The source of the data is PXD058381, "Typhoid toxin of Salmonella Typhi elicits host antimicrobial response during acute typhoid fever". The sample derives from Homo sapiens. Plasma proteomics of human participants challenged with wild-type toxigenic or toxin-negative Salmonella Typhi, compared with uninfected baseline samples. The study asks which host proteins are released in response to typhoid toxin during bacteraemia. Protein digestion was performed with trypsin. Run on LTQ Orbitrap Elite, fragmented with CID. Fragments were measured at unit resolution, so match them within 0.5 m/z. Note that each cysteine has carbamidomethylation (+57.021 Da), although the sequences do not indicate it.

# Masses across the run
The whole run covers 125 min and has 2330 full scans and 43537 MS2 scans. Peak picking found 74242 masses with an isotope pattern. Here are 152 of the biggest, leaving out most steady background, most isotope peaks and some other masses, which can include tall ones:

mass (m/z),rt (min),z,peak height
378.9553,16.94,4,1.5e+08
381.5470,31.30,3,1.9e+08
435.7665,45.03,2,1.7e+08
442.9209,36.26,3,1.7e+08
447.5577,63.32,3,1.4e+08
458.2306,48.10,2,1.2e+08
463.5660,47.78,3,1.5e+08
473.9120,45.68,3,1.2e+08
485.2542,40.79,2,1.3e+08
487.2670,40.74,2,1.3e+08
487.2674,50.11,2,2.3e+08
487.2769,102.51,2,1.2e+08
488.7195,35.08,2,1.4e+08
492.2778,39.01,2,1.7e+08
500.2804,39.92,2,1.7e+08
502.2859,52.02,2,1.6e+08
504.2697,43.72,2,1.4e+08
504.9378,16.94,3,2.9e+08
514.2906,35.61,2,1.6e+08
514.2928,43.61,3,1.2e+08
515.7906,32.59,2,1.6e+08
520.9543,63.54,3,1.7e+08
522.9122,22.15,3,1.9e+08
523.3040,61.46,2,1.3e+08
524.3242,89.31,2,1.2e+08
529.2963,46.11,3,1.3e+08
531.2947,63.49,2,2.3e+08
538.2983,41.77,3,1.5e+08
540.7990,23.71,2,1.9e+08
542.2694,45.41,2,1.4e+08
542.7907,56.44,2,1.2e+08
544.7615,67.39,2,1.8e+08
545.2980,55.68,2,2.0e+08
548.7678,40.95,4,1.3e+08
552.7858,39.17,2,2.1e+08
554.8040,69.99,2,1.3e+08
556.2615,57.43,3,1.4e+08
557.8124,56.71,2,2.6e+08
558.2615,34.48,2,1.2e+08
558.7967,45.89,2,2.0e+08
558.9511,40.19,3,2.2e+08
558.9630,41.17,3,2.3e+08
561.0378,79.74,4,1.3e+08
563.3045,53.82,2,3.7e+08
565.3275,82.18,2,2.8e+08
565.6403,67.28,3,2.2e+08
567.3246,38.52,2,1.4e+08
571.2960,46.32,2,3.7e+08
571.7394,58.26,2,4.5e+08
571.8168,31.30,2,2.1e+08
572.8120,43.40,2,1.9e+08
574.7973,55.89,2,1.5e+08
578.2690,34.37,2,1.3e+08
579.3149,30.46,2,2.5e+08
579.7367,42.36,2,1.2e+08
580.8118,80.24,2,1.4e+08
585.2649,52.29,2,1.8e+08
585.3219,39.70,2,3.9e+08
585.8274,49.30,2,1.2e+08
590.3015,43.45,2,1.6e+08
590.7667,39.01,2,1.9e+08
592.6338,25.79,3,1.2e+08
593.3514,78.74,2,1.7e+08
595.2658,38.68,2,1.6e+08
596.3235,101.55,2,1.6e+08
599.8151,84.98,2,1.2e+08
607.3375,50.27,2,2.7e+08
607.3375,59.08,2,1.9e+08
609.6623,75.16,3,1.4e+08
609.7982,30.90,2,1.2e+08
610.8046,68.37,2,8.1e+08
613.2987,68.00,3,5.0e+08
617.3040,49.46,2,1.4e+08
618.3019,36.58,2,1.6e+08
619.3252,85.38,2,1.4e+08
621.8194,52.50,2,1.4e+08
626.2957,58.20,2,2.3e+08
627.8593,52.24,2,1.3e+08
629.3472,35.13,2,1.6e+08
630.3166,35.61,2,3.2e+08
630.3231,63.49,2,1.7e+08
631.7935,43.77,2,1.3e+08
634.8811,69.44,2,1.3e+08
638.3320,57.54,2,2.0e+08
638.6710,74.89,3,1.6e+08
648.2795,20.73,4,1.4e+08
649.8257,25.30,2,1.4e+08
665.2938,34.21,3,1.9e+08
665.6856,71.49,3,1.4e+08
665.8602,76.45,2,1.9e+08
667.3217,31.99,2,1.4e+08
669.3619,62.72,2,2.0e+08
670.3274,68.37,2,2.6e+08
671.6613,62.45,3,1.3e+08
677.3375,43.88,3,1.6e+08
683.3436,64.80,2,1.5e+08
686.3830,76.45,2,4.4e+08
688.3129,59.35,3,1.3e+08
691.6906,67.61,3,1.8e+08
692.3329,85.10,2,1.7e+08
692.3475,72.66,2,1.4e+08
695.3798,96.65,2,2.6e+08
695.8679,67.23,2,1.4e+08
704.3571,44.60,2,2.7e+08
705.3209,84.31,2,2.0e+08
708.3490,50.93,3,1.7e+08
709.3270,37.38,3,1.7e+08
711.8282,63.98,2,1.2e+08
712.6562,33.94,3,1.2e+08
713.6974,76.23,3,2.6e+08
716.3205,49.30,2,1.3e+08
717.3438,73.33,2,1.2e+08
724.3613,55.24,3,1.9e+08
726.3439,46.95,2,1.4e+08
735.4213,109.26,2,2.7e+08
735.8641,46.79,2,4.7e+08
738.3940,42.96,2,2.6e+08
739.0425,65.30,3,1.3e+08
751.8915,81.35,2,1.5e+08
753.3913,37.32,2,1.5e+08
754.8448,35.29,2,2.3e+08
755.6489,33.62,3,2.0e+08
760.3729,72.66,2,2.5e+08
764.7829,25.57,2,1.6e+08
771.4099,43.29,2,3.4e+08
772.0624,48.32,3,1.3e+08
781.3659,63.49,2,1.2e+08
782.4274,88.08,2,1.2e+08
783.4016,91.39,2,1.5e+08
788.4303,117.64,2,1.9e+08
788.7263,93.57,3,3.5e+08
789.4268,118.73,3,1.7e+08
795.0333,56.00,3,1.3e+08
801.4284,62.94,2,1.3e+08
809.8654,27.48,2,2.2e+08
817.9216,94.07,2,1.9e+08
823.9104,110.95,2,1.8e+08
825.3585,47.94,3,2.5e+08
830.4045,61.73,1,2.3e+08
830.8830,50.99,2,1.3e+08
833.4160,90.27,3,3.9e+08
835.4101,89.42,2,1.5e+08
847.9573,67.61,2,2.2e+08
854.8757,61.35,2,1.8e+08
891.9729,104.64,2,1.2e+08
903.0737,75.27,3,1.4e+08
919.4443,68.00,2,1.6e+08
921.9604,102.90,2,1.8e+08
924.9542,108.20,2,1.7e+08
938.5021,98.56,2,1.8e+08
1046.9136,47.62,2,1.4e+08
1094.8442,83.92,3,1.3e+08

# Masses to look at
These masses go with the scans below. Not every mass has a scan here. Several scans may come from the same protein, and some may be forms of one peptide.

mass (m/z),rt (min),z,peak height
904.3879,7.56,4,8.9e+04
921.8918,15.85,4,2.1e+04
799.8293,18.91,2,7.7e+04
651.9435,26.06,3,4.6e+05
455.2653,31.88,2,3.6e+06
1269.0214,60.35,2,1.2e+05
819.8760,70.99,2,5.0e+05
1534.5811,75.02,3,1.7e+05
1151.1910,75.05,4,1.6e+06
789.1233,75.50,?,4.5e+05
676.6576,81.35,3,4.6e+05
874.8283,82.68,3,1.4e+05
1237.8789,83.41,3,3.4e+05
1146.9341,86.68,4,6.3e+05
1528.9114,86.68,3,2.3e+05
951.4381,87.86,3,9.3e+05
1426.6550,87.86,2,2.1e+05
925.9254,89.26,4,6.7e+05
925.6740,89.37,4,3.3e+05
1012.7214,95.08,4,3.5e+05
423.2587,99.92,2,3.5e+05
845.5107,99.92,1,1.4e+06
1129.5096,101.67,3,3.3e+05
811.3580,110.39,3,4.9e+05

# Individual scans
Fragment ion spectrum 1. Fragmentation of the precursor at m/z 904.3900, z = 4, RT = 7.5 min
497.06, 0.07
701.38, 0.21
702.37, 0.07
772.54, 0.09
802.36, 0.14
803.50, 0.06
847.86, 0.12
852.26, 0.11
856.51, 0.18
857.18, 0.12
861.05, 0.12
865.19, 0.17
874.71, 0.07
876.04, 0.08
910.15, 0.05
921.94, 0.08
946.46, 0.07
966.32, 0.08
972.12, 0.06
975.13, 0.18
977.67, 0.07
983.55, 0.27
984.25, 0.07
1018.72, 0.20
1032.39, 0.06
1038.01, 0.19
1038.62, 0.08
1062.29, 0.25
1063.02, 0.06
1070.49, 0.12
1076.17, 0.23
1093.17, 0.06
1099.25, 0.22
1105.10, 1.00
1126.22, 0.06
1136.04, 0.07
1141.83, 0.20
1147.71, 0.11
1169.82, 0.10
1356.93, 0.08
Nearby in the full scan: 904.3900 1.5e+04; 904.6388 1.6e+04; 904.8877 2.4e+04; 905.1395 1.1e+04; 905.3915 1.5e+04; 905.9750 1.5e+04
What each peak is: 497.06 y4, 701.38 y6, 702.37 y6 M+1, 772.54 y15^2, 802.36 y7, 803.50 y7 M+1, 852.26 b8, 857.18 y26^3, 865.19 y17^2, 876.04 y27^3, 921.94 y28^3, 946.46 y18^2, 975.13 y19^2, 983.55 y30^3, 1018.72 y20^2, 1038.01 y31^3, 1062.29 y21^2, 1070.49 y10-18, 1076.17 y32^3, 1105.10 b22^2 or y33^3, 1126.22 y22^2, 1147.71 y34^3 or b35^3, 1169.82 y23^2
Peptide candidates:
  SSQSNYGQHGSGSSQSSGYGQHGSSSGQTTGFGQHR 90%

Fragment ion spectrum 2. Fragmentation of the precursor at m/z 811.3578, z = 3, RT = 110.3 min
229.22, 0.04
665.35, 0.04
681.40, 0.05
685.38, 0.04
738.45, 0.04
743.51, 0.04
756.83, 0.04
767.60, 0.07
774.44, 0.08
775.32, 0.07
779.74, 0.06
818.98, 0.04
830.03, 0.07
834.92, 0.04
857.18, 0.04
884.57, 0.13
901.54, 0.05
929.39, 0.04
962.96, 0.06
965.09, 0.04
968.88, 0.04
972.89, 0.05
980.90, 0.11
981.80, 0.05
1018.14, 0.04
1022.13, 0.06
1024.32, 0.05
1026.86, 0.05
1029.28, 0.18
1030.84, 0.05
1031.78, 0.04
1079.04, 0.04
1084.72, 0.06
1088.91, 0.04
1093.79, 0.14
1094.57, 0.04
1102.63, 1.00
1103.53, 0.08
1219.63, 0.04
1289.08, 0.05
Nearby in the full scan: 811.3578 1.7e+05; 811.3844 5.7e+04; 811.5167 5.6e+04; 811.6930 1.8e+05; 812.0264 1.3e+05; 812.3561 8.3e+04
What each peak is: 229.22 y2, 834.92 b15^2, 884.57 b16^2, 1029.28 b18^2, 1093.79 b19-18^2, 1102.63 b19^2
Peptide candidates:
  N[+0.9840]GQWNDVPCSTSHLAVCEFPI 30%
  NGQWN[+0.9840]DVPCSTSHLAVCEFPI 5%

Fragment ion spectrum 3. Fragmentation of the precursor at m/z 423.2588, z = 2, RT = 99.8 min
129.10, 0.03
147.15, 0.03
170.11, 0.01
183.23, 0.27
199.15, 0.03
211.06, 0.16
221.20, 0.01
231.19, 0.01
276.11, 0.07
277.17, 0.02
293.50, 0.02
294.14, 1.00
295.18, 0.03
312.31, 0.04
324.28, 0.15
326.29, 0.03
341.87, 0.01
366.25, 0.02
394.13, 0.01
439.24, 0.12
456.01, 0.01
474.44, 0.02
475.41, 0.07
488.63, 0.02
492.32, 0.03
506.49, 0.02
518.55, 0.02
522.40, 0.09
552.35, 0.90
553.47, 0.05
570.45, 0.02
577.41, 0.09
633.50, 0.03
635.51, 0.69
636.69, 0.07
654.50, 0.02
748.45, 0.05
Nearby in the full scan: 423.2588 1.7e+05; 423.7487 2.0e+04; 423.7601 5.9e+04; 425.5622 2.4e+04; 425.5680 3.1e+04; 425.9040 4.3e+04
What each peak is: 129.10 y1-18, 147.15 y1, 183.23 a2, 211.06 b2, 276.11 y2-18, 294.14 y2, 324.28 b3, 522.40 y4, 552.35 b5, 553.47 b5 M+1, 635.51 y5, 636.69 y5 M+1, 748.45 y6
Peptide candidates:
  PILLDFK 98%

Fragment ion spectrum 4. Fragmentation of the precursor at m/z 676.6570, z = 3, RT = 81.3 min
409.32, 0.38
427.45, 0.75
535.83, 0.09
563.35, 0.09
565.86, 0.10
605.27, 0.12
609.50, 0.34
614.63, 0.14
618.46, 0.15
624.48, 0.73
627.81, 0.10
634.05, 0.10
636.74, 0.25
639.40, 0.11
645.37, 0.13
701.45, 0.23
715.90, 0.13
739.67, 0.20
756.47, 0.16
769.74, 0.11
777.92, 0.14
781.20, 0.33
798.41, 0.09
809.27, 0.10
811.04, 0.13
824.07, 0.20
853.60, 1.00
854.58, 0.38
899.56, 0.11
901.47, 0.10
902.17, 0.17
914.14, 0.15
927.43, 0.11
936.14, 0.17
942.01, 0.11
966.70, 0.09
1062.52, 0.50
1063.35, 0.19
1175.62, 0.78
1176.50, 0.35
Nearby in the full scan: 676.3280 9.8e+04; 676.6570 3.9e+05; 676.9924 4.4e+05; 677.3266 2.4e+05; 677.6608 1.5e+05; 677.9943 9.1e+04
What each peak is: 409.32 y3, 427.45 y7^2, 609.50 y5, 624.48 y15^3, 634.05 y10^2, 636.74 b10^2, 701.45 b11-18^2, 756.47 y6, 853.60 y7, 854.58 y7 M+1, 899.56 b7, 936.14 y15^2, 966.70 y8, 1062.52 b8, 1063.35 b8 M+1, 1175.62 b9, 1176.50 b9 M+1
Peptide candidates:
  [+27.9949]-EPQDTYHYLPFSLPHR 90%

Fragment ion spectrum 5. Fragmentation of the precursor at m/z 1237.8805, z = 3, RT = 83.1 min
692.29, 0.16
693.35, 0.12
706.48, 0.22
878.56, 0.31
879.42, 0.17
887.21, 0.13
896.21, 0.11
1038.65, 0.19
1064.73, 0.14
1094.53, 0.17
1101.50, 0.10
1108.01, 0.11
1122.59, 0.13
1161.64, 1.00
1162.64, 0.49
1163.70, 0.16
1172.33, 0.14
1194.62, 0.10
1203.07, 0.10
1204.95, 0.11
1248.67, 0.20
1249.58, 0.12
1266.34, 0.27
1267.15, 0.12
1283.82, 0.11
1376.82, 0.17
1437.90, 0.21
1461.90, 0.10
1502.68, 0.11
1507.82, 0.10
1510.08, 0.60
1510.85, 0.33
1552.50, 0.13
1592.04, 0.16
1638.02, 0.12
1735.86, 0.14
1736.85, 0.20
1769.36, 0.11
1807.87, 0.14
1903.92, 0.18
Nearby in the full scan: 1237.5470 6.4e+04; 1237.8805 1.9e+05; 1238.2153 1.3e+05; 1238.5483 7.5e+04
What each peak is: -
Peptide candidates: no peptide assigned

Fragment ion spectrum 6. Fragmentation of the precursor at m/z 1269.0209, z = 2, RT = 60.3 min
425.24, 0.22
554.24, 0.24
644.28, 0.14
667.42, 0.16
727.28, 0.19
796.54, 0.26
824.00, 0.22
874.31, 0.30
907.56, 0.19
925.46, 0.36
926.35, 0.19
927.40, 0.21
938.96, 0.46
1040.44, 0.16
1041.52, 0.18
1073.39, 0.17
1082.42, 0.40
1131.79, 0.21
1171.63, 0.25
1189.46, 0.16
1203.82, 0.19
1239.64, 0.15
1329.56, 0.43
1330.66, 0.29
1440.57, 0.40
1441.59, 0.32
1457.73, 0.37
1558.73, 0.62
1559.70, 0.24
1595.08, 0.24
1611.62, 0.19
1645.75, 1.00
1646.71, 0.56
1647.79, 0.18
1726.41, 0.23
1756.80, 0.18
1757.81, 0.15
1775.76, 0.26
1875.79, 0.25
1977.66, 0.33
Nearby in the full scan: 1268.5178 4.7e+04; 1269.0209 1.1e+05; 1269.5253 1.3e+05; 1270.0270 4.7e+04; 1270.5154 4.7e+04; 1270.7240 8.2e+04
What each peak is: 425.24 y3, 554.24 y4, 644.28 b6-18, 667.42 y5, 796.54 y6, 874.31 b8-18, 925.46 y7, 926.35 y7 M+1, 1040.44 y8, 1082.42 y18^2, 1131.79 y19^2, 1329.56 y10, 1330.66 y10 M+1, 1440.57 y11-17, 1441.59 y11-17 M+1, 1457.73 y11, 1558.73 y12, 1559.70 y12 M+1, 1645.75 y13, 1646.71 y13 M+1, 1756.80 y14-18, 1757.81 y14-18 M+1, 1875.79 y15
Peptide candidates:
  [+27.9949]-SCVGETTESTQCEDEELEHLR 75%
  S[+27.9949]CVGETTESTQCEDEELEHLR 10%

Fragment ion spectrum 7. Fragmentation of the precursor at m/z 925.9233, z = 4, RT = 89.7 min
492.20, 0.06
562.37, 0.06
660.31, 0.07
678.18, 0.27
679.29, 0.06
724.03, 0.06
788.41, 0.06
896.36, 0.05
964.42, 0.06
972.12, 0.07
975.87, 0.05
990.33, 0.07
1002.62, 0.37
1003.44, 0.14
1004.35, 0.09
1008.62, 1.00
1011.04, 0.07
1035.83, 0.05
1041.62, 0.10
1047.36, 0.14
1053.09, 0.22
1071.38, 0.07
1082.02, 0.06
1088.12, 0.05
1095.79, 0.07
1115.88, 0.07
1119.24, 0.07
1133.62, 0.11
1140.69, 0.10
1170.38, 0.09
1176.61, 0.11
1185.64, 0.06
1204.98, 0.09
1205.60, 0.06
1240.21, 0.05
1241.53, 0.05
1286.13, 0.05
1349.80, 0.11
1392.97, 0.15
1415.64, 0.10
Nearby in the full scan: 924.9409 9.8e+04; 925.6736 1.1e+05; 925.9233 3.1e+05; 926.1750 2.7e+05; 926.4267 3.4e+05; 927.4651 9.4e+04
What each peak is: 562.37 b5-17, 660.31 b6-18, 678.18 b6, 679.29 b6 M+1, 724.03 b13^2, 788.41 y6, 975.87 y24^3, 1008.62 y25^3, 1041.62 y26^3, 1082.02 b19^2, 1133.62 b29^3, 1204.98 b21^2, 1240.21 y20-18^2, 1392.97 b24^2
Peptide candidates:
  ADKTYVPPPFSQDLFTFHADMCQSQNEELQR selected as M+1 65%
  ADKTYVPPPFSQDLFTFHADMCQ[+0.9840]SQNEELQR 15%

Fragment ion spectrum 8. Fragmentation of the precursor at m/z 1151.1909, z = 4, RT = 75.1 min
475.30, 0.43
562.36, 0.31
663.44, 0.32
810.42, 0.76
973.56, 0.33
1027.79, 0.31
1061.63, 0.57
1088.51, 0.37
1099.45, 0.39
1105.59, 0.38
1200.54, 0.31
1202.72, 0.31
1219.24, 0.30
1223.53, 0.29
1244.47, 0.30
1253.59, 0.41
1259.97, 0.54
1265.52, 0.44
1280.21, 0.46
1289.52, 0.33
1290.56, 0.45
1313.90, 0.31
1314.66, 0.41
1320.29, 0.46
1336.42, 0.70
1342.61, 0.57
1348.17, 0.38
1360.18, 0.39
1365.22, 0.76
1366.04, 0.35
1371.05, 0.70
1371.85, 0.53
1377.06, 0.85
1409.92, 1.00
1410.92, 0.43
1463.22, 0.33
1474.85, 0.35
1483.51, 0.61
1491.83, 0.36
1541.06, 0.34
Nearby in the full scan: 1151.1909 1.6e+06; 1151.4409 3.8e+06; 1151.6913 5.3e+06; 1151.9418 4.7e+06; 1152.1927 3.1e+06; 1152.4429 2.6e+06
What each peak is: 475.30 y4, 562.36 y5, 663.44 y6, 810.42 y7, 973.56 y8, 1088.51 y9, 1202.72 y10, 1289.52 y11, 1463.22 y37^3, 1491.83 b25^2
Peptide candidates:
  QSGSECICMSPEEDCSHHSEDLCVFDTDSNDYFTSPACK 90%

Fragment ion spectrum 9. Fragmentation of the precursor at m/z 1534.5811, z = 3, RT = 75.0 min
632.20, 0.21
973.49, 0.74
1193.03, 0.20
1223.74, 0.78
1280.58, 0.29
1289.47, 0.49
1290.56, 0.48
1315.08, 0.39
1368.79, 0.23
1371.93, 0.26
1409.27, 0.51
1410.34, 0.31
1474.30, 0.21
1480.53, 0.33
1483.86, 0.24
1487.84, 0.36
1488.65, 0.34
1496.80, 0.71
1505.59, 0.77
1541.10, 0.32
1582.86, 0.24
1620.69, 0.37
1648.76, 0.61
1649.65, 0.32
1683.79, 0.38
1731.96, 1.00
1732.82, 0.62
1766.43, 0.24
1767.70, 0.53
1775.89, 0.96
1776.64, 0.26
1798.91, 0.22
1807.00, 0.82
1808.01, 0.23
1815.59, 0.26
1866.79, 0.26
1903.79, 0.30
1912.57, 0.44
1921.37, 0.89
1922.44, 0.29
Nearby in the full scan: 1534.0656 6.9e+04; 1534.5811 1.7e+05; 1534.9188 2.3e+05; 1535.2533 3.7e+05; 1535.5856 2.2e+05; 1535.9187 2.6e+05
What each peak is: 632.20 b6-17, 973.49 y8, 1289.47 y11, 1290.56 y11 M+1, 1368.79 b23^2, 1371.93 y34^3, 1496.80 y25^2, 1505.59 y13, 1620.69 y14, 1731.96 y29^2, 1766.43 y30-18^2, 1767.70 y15, 1815.59 b31^2, 1866.79 y16
Peptide candidates:
  QSGSECICMSPEEDCSHHSEDLCVFDTDSNDYFTSPACK 60%

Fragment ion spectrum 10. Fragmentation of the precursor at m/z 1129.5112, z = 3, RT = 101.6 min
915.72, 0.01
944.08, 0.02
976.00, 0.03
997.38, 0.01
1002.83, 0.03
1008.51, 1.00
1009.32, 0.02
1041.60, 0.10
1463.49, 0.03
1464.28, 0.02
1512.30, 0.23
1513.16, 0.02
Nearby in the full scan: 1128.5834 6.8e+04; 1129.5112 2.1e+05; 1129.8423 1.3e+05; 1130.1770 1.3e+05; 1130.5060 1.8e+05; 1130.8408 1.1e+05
What each peak is: 976.00 y24^3, 1008.51 y25^3, 1041.60 y26^3, 1463.49 y24^2
Peptide candidates:
  TYVPPPFSQDLFTFHADMCQSQNEELQR selected as M+1 55%

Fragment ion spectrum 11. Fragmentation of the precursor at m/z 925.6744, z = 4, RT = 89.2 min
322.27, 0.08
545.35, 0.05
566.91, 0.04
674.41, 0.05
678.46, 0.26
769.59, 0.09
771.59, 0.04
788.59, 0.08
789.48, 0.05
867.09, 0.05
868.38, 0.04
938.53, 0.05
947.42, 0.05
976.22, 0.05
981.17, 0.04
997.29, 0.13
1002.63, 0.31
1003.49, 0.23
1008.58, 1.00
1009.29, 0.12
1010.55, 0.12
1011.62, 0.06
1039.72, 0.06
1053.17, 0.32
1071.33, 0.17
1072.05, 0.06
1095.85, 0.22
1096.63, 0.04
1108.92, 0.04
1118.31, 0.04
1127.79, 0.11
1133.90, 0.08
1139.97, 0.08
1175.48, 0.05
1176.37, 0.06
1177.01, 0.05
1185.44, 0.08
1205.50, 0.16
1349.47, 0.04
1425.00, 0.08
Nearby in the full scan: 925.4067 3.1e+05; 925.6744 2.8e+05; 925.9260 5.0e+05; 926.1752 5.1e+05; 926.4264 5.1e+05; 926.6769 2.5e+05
What each peak is: 545.35 y4, 674.41 y5, 678.46 b6, 769.59 y12^2, 788.59 y6, 789.48 y6 M+1, 997.29 y16^2, 1008.58 y25^3, 1071.33 y17^2, 1095.85 y27^3 or b28^3, 1127.79 y18^2, 1139.97 b20^2, 1185.44 y19^2, 1205.50 b21^2, 1349.47 b23^2
Peptide candidates:
  ADKTYVPPPFSQDLFTFHADMCQSQNEELQR 99%

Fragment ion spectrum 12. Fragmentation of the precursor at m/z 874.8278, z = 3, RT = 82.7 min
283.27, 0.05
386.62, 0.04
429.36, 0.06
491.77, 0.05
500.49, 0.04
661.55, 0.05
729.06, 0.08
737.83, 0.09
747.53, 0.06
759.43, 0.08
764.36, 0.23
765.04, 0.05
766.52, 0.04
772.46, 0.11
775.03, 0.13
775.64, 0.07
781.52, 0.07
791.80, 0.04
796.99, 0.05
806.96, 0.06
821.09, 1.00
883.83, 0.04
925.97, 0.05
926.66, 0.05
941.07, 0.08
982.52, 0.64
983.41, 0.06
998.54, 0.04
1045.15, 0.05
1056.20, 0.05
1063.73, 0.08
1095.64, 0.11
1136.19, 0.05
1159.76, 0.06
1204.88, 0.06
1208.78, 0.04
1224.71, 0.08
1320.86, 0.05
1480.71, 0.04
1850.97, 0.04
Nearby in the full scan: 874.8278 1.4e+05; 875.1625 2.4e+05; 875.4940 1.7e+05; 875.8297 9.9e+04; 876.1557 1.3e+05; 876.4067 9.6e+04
What each peak is: 491.77 y9^2, 661.55 b7-18, 764.36 b16^2, 772.46 y7, 821.09 b17^2, 925.97 b19^2, 982.52 y9, 983.41 y9 M+1, 1095.64 y10, 1159.76 b12, 1208.78 y11, 1224.71 b25^2, 1850.97 b19
Peptide candidates:
  SRAPAVPAPIQAPSAILPLPGQSVER 60%

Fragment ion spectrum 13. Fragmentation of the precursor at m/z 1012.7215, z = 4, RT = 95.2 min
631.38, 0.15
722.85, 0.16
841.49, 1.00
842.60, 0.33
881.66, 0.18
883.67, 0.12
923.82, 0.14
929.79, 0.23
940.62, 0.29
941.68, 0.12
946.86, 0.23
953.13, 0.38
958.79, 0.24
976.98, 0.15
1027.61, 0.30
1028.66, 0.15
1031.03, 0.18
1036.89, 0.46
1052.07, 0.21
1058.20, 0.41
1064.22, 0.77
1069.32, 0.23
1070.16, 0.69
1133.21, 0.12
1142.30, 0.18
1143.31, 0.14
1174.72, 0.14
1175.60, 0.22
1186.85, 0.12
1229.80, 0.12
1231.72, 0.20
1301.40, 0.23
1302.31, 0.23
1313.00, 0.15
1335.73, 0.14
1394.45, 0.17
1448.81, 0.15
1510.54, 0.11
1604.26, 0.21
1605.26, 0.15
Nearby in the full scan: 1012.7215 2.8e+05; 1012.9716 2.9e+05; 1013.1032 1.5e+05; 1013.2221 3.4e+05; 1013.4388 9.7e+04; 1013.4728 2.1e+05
What each peak is: 631.38 y5, 841.49 y7, 842.60 y7 M+1, 881.66 b24^3, 929.79 b26^3, 940.62 y8, 941.68 y8 M+1, 958.79 b27^3, 1027.61 y9, 1036.89 b29^3, 1133.21 b20-18^2, 1142.30 b20^2, 1174.72 y10, 1510.54 b28^2
Peptide candidates:
  TDFYKDLTSLGHNENQQGSFSSQGGSSFSVPIFYSSK selected as M+1 85%

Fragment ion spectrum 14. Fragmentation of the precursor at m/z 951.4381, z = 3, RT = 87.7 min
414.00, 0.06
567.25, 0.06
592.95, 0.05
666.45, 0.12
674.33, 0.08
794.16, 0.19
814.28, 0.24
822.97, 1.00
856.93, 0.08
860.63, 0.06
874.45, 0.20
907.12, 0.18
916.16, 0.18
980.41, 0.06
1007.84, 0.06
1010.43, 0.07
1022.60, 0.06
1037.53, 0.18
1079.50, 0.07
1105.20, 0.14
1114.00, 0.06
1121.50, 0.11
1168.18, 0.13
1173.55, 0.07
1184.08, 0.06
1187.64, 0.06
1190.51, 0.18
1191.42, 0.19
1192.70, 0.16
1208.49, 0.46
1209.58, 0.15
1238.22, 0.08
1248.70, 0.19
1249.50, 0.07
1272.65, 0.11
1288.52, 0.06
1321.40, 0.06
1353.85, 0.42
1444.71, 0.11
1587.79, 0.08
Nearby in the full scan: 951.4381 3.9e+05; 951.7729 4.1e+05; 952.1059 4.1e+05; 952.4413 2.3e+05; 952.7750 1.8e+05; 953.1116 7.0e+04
What each peak is: 567.25 y5-18, 794.16 b14-18^2, 814.28 y15-18^2 or y15-17^2, 822.97 y15^2, 860.63 y7, 907.12 y17-18^2, 916.16 y17^2, 980.41 y18^2, 1022.60 b8, 1037.53 y19^2, 1079.50 b9, 1121.50 y20-18^2, 1173.55 y10-18, 1184.08 b21^2, 1187.64 y21^2, 1190.51 b10-18, 1191.42 y10 or b10-17, 1208.49 b10, 1209.58 b10 M+1, 1238.22 y22^2, 1248.70 y11, 1353.85 b24^2, 1587.79 b14-17
Peptide candidates:
  LTYTNWNEGEPNNAGSDEDCVLLLK 90%

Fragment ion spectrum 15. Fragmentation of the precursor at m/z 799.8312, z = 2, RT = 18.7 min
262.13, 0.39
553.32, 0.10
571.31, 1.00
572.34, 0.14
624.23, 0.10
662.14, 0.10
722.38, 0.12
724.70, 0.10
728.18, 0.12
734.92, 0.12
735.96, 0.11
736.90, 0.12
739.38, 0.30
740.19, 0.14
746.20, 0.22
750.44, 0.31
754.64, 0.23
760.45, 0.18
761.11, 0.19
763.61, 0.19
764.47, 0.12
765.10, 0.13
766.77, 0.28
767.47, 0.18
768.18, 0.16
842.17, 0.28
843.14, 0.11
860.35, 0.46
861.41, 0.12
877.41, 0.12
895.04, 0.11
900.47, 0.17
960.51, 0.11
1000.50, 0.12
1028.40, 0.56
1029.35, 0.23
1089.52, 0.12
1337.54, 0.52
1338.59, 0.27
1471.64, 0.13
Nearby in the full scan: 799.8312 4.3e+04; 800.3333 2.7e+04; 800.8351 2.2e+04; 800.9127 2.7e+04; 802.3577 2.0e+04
What each peak is: 262.13 y2, 553.32 y5-18, 571.31 y5, 572.34 y5 M+1, 624.23 b4, 722.38 b5-17, 739.38 b5, 740.19 b5 M+1, 860.35 y7, 861.41 y7 M+1, 1028.40 b7, 1029.35 b7 M+1, 1089.52 y9, 1337.54 b10, 1338.59 b10 M+1
Peptide candidates:
  KYW[+31.9898]NDCEPPDSR 90%

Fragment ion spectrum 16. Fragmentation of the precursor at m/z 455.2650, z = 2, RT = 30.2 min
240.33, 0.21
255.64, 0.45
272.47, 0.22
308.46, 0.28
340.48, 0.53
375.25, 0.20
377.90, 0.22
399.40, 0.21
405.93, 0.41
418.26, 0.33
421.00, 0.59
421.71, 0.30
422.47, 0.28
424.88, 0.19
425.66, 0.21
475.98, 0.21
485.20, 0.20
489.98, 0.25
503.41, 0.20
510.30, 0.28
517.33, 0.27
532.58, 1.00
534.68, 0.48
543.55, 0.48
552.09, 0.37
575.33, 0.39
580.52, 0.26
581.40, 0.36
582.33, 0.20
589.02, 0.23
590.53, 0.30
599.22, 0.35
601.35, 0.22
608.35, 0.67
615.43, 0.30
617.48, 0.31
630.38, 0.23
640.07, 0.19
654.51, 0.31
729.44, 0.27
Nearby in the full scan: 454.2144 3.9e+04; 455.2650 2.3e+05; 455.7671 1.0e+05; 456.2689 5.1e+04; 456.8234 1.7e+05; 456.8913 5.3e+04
What each peak is: -
Peptide candidates: no confident match

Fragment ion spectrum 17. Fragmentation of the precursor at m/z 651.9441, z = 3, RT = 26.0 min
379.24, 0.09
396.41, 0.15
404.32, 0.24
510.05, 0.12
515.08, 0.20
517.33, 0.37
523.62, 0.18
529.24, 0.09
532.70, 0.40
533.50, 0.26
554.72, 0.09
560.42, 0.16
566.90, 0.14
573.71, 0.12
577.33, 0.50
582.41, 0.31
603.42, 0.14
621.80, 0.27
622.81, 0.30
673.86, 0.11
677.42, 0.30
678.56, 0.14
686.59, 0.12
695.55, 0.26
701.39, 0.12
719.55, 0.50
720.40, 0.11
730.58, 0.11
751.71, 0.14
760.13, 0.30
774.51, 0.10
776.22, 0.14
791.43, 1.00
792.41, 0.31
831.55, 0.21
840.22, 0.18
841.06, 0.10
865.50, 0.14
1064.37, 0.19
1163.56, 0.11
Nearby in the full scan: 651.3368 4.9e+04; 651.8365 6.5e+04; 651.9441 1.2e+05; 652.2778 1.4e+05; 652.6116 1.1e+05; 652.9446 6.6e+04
What each peak is: 396.41 y6^2, 404.32 y3, 510.05 y8^2, 517.33 y4, 532.70 b8^2, 566.90 y9^2, 582.41 b9^2, 677.42 y5, 678.56 y5 M+1, 695.55 y11^2, 719.55 b11^2, 760.13 y12^2, 776.22 b12^2, 791.43 y6, 792.41 y6 M+1, 840.22 y13^2 or b13^2, 1064.37 b8, 1163.56 b9
Peptide candidates:
  [+27.9949]-SCCEEQNKVNCLQTR 65%
  S[+27.9949]CCEEQNKVNCLQTR 20%

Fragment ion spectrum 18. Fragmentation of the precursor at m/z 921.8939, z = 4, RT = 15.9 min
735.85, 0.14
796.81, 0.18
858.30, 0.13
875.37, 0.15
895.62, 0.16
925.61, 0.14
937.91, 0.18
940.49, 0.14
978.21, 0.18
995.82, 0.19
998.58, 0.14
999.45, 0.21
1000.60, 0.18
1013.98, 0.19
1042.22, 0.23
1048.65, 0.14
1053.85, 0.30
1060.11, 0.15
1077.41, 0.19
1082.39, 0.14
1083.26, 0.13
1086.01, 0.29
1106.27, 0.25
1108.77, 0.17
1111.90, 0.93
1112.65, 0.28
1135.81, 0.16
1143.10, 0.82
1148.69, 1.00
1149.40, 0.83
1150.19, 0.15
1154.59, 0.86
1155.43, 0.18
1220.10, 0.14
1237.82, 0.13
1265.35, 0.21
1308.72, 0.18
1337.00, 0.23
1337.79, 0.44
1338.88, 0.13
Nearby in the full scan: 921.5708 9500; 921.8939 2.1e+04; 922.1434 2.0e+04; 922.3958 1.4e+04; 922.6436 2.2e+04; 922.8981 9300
What each peak is: 858.30 b8-17, 875.37 b8, 1077.41 y9, 1082.39 y32^3 or b33^3, 1148.69 y22^2, 1308.72 y12, 1337.00 y27^2
Peptide candidates:
  SHQSSYGQHGSGSSQSSGYGQHGSSSGQTFGFGQHR selected as M+1 55%

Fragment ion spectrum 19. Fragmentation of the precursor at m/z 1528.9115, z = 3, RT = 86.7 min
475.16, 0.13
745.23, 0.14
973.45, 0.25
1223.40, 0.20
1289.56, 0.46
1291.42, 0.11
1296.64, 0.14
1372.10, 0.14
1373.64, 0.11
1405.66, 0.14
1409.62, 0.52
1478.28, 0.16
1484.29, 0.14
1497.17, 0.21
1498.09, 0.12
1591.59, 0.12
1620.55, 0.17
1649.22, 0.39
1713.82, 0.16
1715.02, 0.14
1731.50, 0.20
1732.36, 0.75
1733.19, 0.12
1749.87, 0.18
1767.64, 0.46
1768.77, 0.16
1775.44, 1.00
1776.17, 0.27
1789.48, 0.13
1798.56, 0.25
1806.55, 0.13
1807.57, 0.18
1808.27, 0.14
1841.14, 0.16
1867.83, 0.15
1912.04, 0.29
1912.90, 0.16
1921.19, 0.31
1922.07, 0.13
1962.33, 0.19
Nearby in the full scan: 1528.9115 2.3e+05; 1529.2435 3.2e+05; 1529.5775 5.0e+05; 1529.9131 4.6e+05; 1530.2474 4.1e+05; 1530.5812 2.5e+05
Relative to scan 8, this peptide measures about 17.02 Da lighter. Shared peaks include that scan's y4, y8 and y11.
What each peak is: 475.16 y4, 745.23 b7, 973.45 y8, 1223.40 b21^2, 1289.56 y11, 1372.10 y34^3, 1409.62 b24^2, 1478.28 b13, 1620.55 y14, 1731.50 y29^2, 1767.64 y15, 1768.77 y15 M+1, 1775.44 y30^2, 1806.55 b31^2, 1841.14 y31^2, 1921.19 y32^2
Peptide candidates:
  [-17.0265]-QSGSECICMSPEEDCSHHSEDLCVFDTDSNDYFTSPACK 90%

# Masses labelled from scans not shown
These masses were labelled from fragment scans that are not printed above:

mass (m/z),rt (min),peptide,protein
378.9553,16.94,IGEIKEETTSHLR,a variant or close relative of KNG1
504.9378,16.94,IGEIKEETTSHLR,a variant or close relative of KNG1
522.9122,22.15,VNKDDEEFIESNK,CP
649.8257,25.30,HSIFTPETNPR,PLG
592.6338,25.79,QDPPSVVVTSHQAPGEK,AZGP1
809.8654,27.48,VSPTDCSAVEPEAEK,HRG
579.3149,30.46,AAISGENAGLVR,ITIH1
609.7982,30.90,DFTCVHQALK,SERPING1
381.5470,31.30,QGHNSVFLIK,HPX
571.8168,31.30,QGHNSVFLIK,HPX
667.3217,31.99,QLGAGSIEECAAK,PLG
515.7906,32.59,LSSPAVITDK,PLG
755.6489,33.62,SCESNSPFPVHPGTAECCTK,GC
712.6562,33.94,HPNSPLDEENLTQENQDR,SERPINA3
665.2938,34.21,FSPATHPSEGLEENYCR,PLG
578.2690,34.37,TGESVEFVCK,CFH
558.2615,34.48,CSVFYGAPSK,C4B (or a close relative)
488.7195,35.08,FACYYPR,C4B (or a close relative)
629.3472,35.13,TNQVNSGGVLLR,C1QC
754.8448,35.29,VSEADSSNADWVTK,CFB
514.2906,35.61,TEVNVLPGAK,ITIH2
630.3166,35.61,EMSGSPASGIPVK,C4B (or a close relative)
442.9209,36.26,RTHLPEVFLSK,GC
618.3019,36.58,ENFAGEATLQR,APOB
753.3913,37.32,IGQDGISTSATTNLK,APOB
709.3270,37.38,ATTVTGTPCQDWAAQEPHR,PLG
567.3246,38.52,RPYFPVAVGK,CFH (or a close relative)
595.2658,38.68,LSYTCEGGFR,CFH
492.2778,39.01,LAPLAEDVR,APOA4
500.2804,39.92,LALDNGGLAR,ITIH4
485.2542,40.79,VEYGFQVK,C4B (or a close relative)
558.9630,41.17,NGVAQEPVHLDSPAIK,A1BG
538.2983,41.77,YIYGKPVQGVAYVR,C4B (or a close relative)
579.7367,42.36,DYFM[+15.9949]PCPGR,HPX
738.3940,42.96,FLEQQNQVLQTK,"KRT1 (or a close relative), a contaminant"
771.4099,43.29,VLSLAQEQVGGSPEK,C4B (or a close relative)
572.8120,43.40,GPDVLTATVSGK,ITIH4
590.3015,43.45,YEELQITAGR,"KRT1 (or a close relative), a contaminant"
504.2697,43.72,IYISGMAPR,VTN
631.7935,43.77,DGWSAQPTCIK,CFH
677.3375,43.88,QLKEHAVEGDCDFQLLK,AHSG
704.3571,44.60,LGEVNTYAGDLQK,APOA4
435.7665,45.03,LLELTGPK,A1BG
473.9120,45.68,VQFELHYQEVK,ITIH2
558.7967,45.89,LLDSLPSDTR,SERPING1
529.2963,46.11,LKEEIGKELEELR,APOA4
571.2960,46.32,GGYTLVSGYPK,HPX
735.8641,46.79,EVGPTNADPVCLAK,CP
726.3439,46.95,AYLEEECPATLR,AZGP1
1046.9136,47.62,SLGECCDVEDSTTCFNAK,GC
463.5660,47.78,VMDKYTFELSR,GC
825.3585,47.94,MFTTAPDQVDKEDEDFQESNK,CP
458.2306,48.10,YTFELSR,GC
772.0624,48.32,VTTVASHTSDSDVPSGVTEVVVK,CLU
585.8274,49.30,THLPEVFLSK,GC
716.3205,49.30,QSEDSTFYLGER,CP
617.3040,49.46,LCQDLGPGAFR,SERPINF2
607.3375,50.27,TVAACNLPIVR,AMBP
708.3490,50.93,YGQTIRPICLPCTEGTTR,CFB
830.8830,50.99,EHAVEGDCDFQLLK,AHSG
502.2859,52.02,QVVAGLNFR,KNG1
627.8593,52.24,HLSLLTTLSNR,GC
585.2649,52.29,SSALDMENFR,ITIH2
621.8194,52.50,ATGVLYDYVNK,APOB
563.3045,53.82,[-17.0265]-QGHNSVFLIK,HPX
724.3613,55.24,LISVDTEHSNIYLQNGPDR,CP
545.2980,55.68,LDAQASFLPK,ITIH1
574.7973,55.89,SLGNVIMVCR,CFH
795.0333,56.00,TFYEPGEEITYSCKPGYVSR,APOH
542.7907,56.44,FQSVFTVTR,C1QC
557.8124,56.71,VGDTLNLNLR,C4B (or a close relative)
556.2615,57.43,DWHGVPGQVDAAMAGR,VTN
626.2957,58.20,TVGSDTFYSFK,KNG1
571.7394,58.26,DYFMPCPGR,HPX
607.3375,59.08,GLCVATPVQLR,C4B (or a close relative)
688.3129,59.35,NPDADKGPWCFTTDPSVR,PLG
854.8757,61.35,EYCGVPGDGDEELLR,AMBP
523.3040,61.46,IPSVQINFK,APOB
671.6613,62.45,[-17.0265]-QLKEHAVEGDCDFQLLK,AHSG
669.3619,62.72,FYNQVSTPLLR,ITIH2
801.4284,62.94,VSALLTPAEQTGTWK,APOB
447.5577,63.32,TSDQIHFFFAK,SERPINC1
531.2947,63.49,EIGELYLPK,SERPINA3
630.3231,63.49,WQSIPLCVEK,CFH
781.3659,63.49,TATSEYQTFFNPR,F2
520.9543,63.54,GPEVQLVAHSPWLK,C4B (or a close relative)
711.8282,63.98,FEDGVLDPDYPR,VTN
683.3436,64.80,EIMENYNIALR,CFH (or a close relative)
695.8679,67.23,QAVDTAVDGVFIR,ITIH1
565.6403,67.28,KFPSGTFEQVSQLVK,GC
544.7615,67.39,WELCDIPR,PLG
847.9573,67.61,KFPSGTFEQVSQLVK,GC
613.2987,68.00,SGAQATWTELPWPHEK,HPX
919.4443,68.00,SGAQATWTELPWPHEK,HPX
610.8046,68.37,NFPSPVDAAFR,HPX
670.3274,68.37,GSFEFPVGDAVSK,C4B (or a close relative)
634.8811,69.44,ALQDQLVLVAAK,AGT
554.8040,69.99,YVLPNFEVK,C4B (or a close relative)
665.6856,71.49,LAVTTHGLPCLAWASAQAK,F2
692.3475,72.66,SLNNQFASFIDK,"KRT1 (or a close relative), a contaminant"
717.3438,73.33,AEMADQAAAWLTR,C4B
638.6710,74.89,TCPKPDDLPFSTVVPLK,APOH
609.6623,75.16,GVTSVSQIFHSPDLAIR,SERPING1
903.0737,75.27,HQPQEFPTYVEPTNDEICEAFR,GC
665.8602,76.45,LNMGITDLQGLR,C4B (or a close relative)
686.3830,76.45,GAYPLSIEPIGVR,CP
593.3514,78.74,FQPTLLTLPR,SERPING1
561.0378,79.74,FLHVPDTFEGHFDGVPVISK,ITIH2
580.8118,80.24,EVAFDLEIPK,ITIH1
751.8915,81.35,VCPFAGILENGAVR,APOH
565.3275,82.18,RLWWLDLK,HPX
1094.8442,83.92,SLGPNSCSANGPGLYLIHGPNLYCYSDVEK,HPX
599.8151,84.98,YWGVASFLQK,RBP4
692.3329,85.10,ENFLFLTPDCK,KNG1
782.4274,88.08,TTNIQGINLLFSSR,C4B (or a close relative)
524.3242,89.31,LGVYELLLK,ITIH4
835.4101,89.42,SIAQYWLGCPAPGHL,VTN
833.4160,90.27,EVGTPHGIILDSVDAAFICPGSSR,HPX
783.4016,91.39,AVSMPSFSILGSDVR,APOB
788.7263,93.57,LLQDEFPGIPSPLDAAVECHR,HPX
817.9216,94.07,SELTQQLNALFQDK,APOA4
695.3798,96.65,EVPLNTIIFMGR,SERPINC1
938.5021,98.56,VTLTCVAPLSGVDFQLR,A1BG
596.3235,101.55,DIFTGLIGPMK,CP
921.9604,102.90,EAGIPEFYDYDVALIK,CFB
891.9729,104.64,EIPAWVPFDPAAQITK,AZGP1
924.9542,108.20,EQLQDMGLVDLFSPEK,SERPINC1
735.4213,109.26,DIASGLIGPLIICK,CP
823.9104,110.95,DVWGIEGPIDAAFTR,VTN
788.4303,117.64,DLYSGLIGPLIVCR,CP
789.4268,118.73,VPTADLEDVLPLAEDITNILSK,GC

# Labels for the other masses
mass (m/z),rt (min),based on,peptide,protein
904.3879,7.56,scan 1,SSQSNYGQHGSGSSQSSGYGQHGSSSGQTTGFGQHR,"FLG2, a contaminant"
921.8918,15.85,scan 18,SHQSSYGQHGSGSSQSSGYGQHGSSSGQTFGFGQHR selected as M+1 (uncertain),"FLG2, a contaminant, if the peptide is right"
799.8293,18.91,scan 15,KYW[+31.9898]NDCEPPDSR,HRG
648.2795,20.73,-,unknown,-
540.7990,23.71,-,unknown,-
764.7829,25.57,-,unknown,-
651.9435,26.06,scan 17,[+27.9949]-SCCEEQNKVNCLQTR (site uncertain),AFM
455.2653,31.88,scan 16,unknown,-
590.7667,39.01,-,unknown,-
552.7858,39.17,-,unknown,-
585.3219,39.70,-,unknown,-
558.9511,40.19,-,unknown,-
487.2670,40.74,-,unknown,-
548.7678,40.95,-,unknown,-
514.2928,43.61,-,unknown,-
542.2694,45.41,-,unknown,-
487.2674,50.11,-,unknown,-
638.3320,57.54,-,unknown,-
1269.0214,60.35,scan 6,[+27.9949]-SCVGETTESTQCEDEELEHLR (site uncertain),C7
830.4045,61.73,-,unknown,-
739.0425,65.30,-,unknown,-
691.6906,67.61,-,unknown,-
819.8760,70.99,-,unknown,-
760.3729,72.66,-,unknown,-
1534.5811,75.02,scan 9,QSGSECICMSPEEDCSHHSEDLCVFDTDSNDYFTSPACK (uncertain),"C6, if the peptide is right"
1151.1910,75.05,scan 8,QSGSECICMSPEEDCSHHSEDLCVFDTDSNDYFTSPACK,C6
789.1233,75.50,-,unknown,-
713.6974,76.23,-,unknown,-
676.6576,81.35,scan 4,[+27.9949]-EPQDTYHYLPFSLPHR,CLU
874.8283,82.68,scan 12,SRAPAVPAPIQAPSAILPLPGQSVER (uncertain),"a variant or close relative of ITIH4, if the peptide is right"
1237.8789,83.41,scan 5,unknown,-
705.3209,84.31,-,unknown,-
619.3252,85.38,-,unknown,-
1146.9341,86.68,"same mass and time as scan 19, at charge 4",[-17.0265]-QSGSECICMSPEEDCSHHSEDLCVFDTDSNDYFTSPACK,C6
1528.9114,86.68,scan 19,[-17.0265]-QSGSECICMSPEEDCSHHSEDLCVFDTDSNDYFTSPACK,C6
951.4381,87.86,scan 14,LTYTNWNEGEPNNAGSDEDCVLLLK,MBL2
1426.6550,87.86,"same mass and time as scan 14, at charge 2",LTYTNWNEGEPNNAGSDEDCVLLLK,MBL2
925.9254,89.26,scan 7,ADKTYVPPPFSQDLFTFHADMCQSQNEELQR selected as M+1 (uncertain),"AFM, if the peptide is right"
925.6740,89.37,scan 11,ADKTYVPPPFSQDLFTFHADMCQSQNEELQR,AFM
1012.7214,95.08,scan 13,TDFYKDLTSLGHNENQQGSFSSQGGSSFSVPIFYSSK selected as M+1,C6
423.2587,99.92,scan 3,PILLDFK,SERPIND1
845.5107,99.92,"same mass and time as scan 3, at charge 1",PILLDFK,SERPIND1
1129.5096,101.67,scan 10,TYVPPPFSQDLFTFHADMCQSQNEELQR selected as M+1 (uncertain),"AFM, if the peptide is right"
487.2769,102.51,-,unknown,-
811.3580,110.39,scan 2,N[+0.9840]GQWNDVPCSTSHLAVCEFPI (only a guess),"MBL2, if the peptide is right"

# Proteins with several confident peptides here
- Scans 8, 13 and 19: 2 peptides of Complement component C6 (C6, P13671). These scans cover residues 252-288 and 779-817 of its 934 residues. Scan 9 may belong here too.
- Scans 11 and 17: 2 peptides of Afamin (AFM, P43652). These scans cover residues 191-205 and 515-545 of its 599 residues. Scans 7 and 10 may belong here too.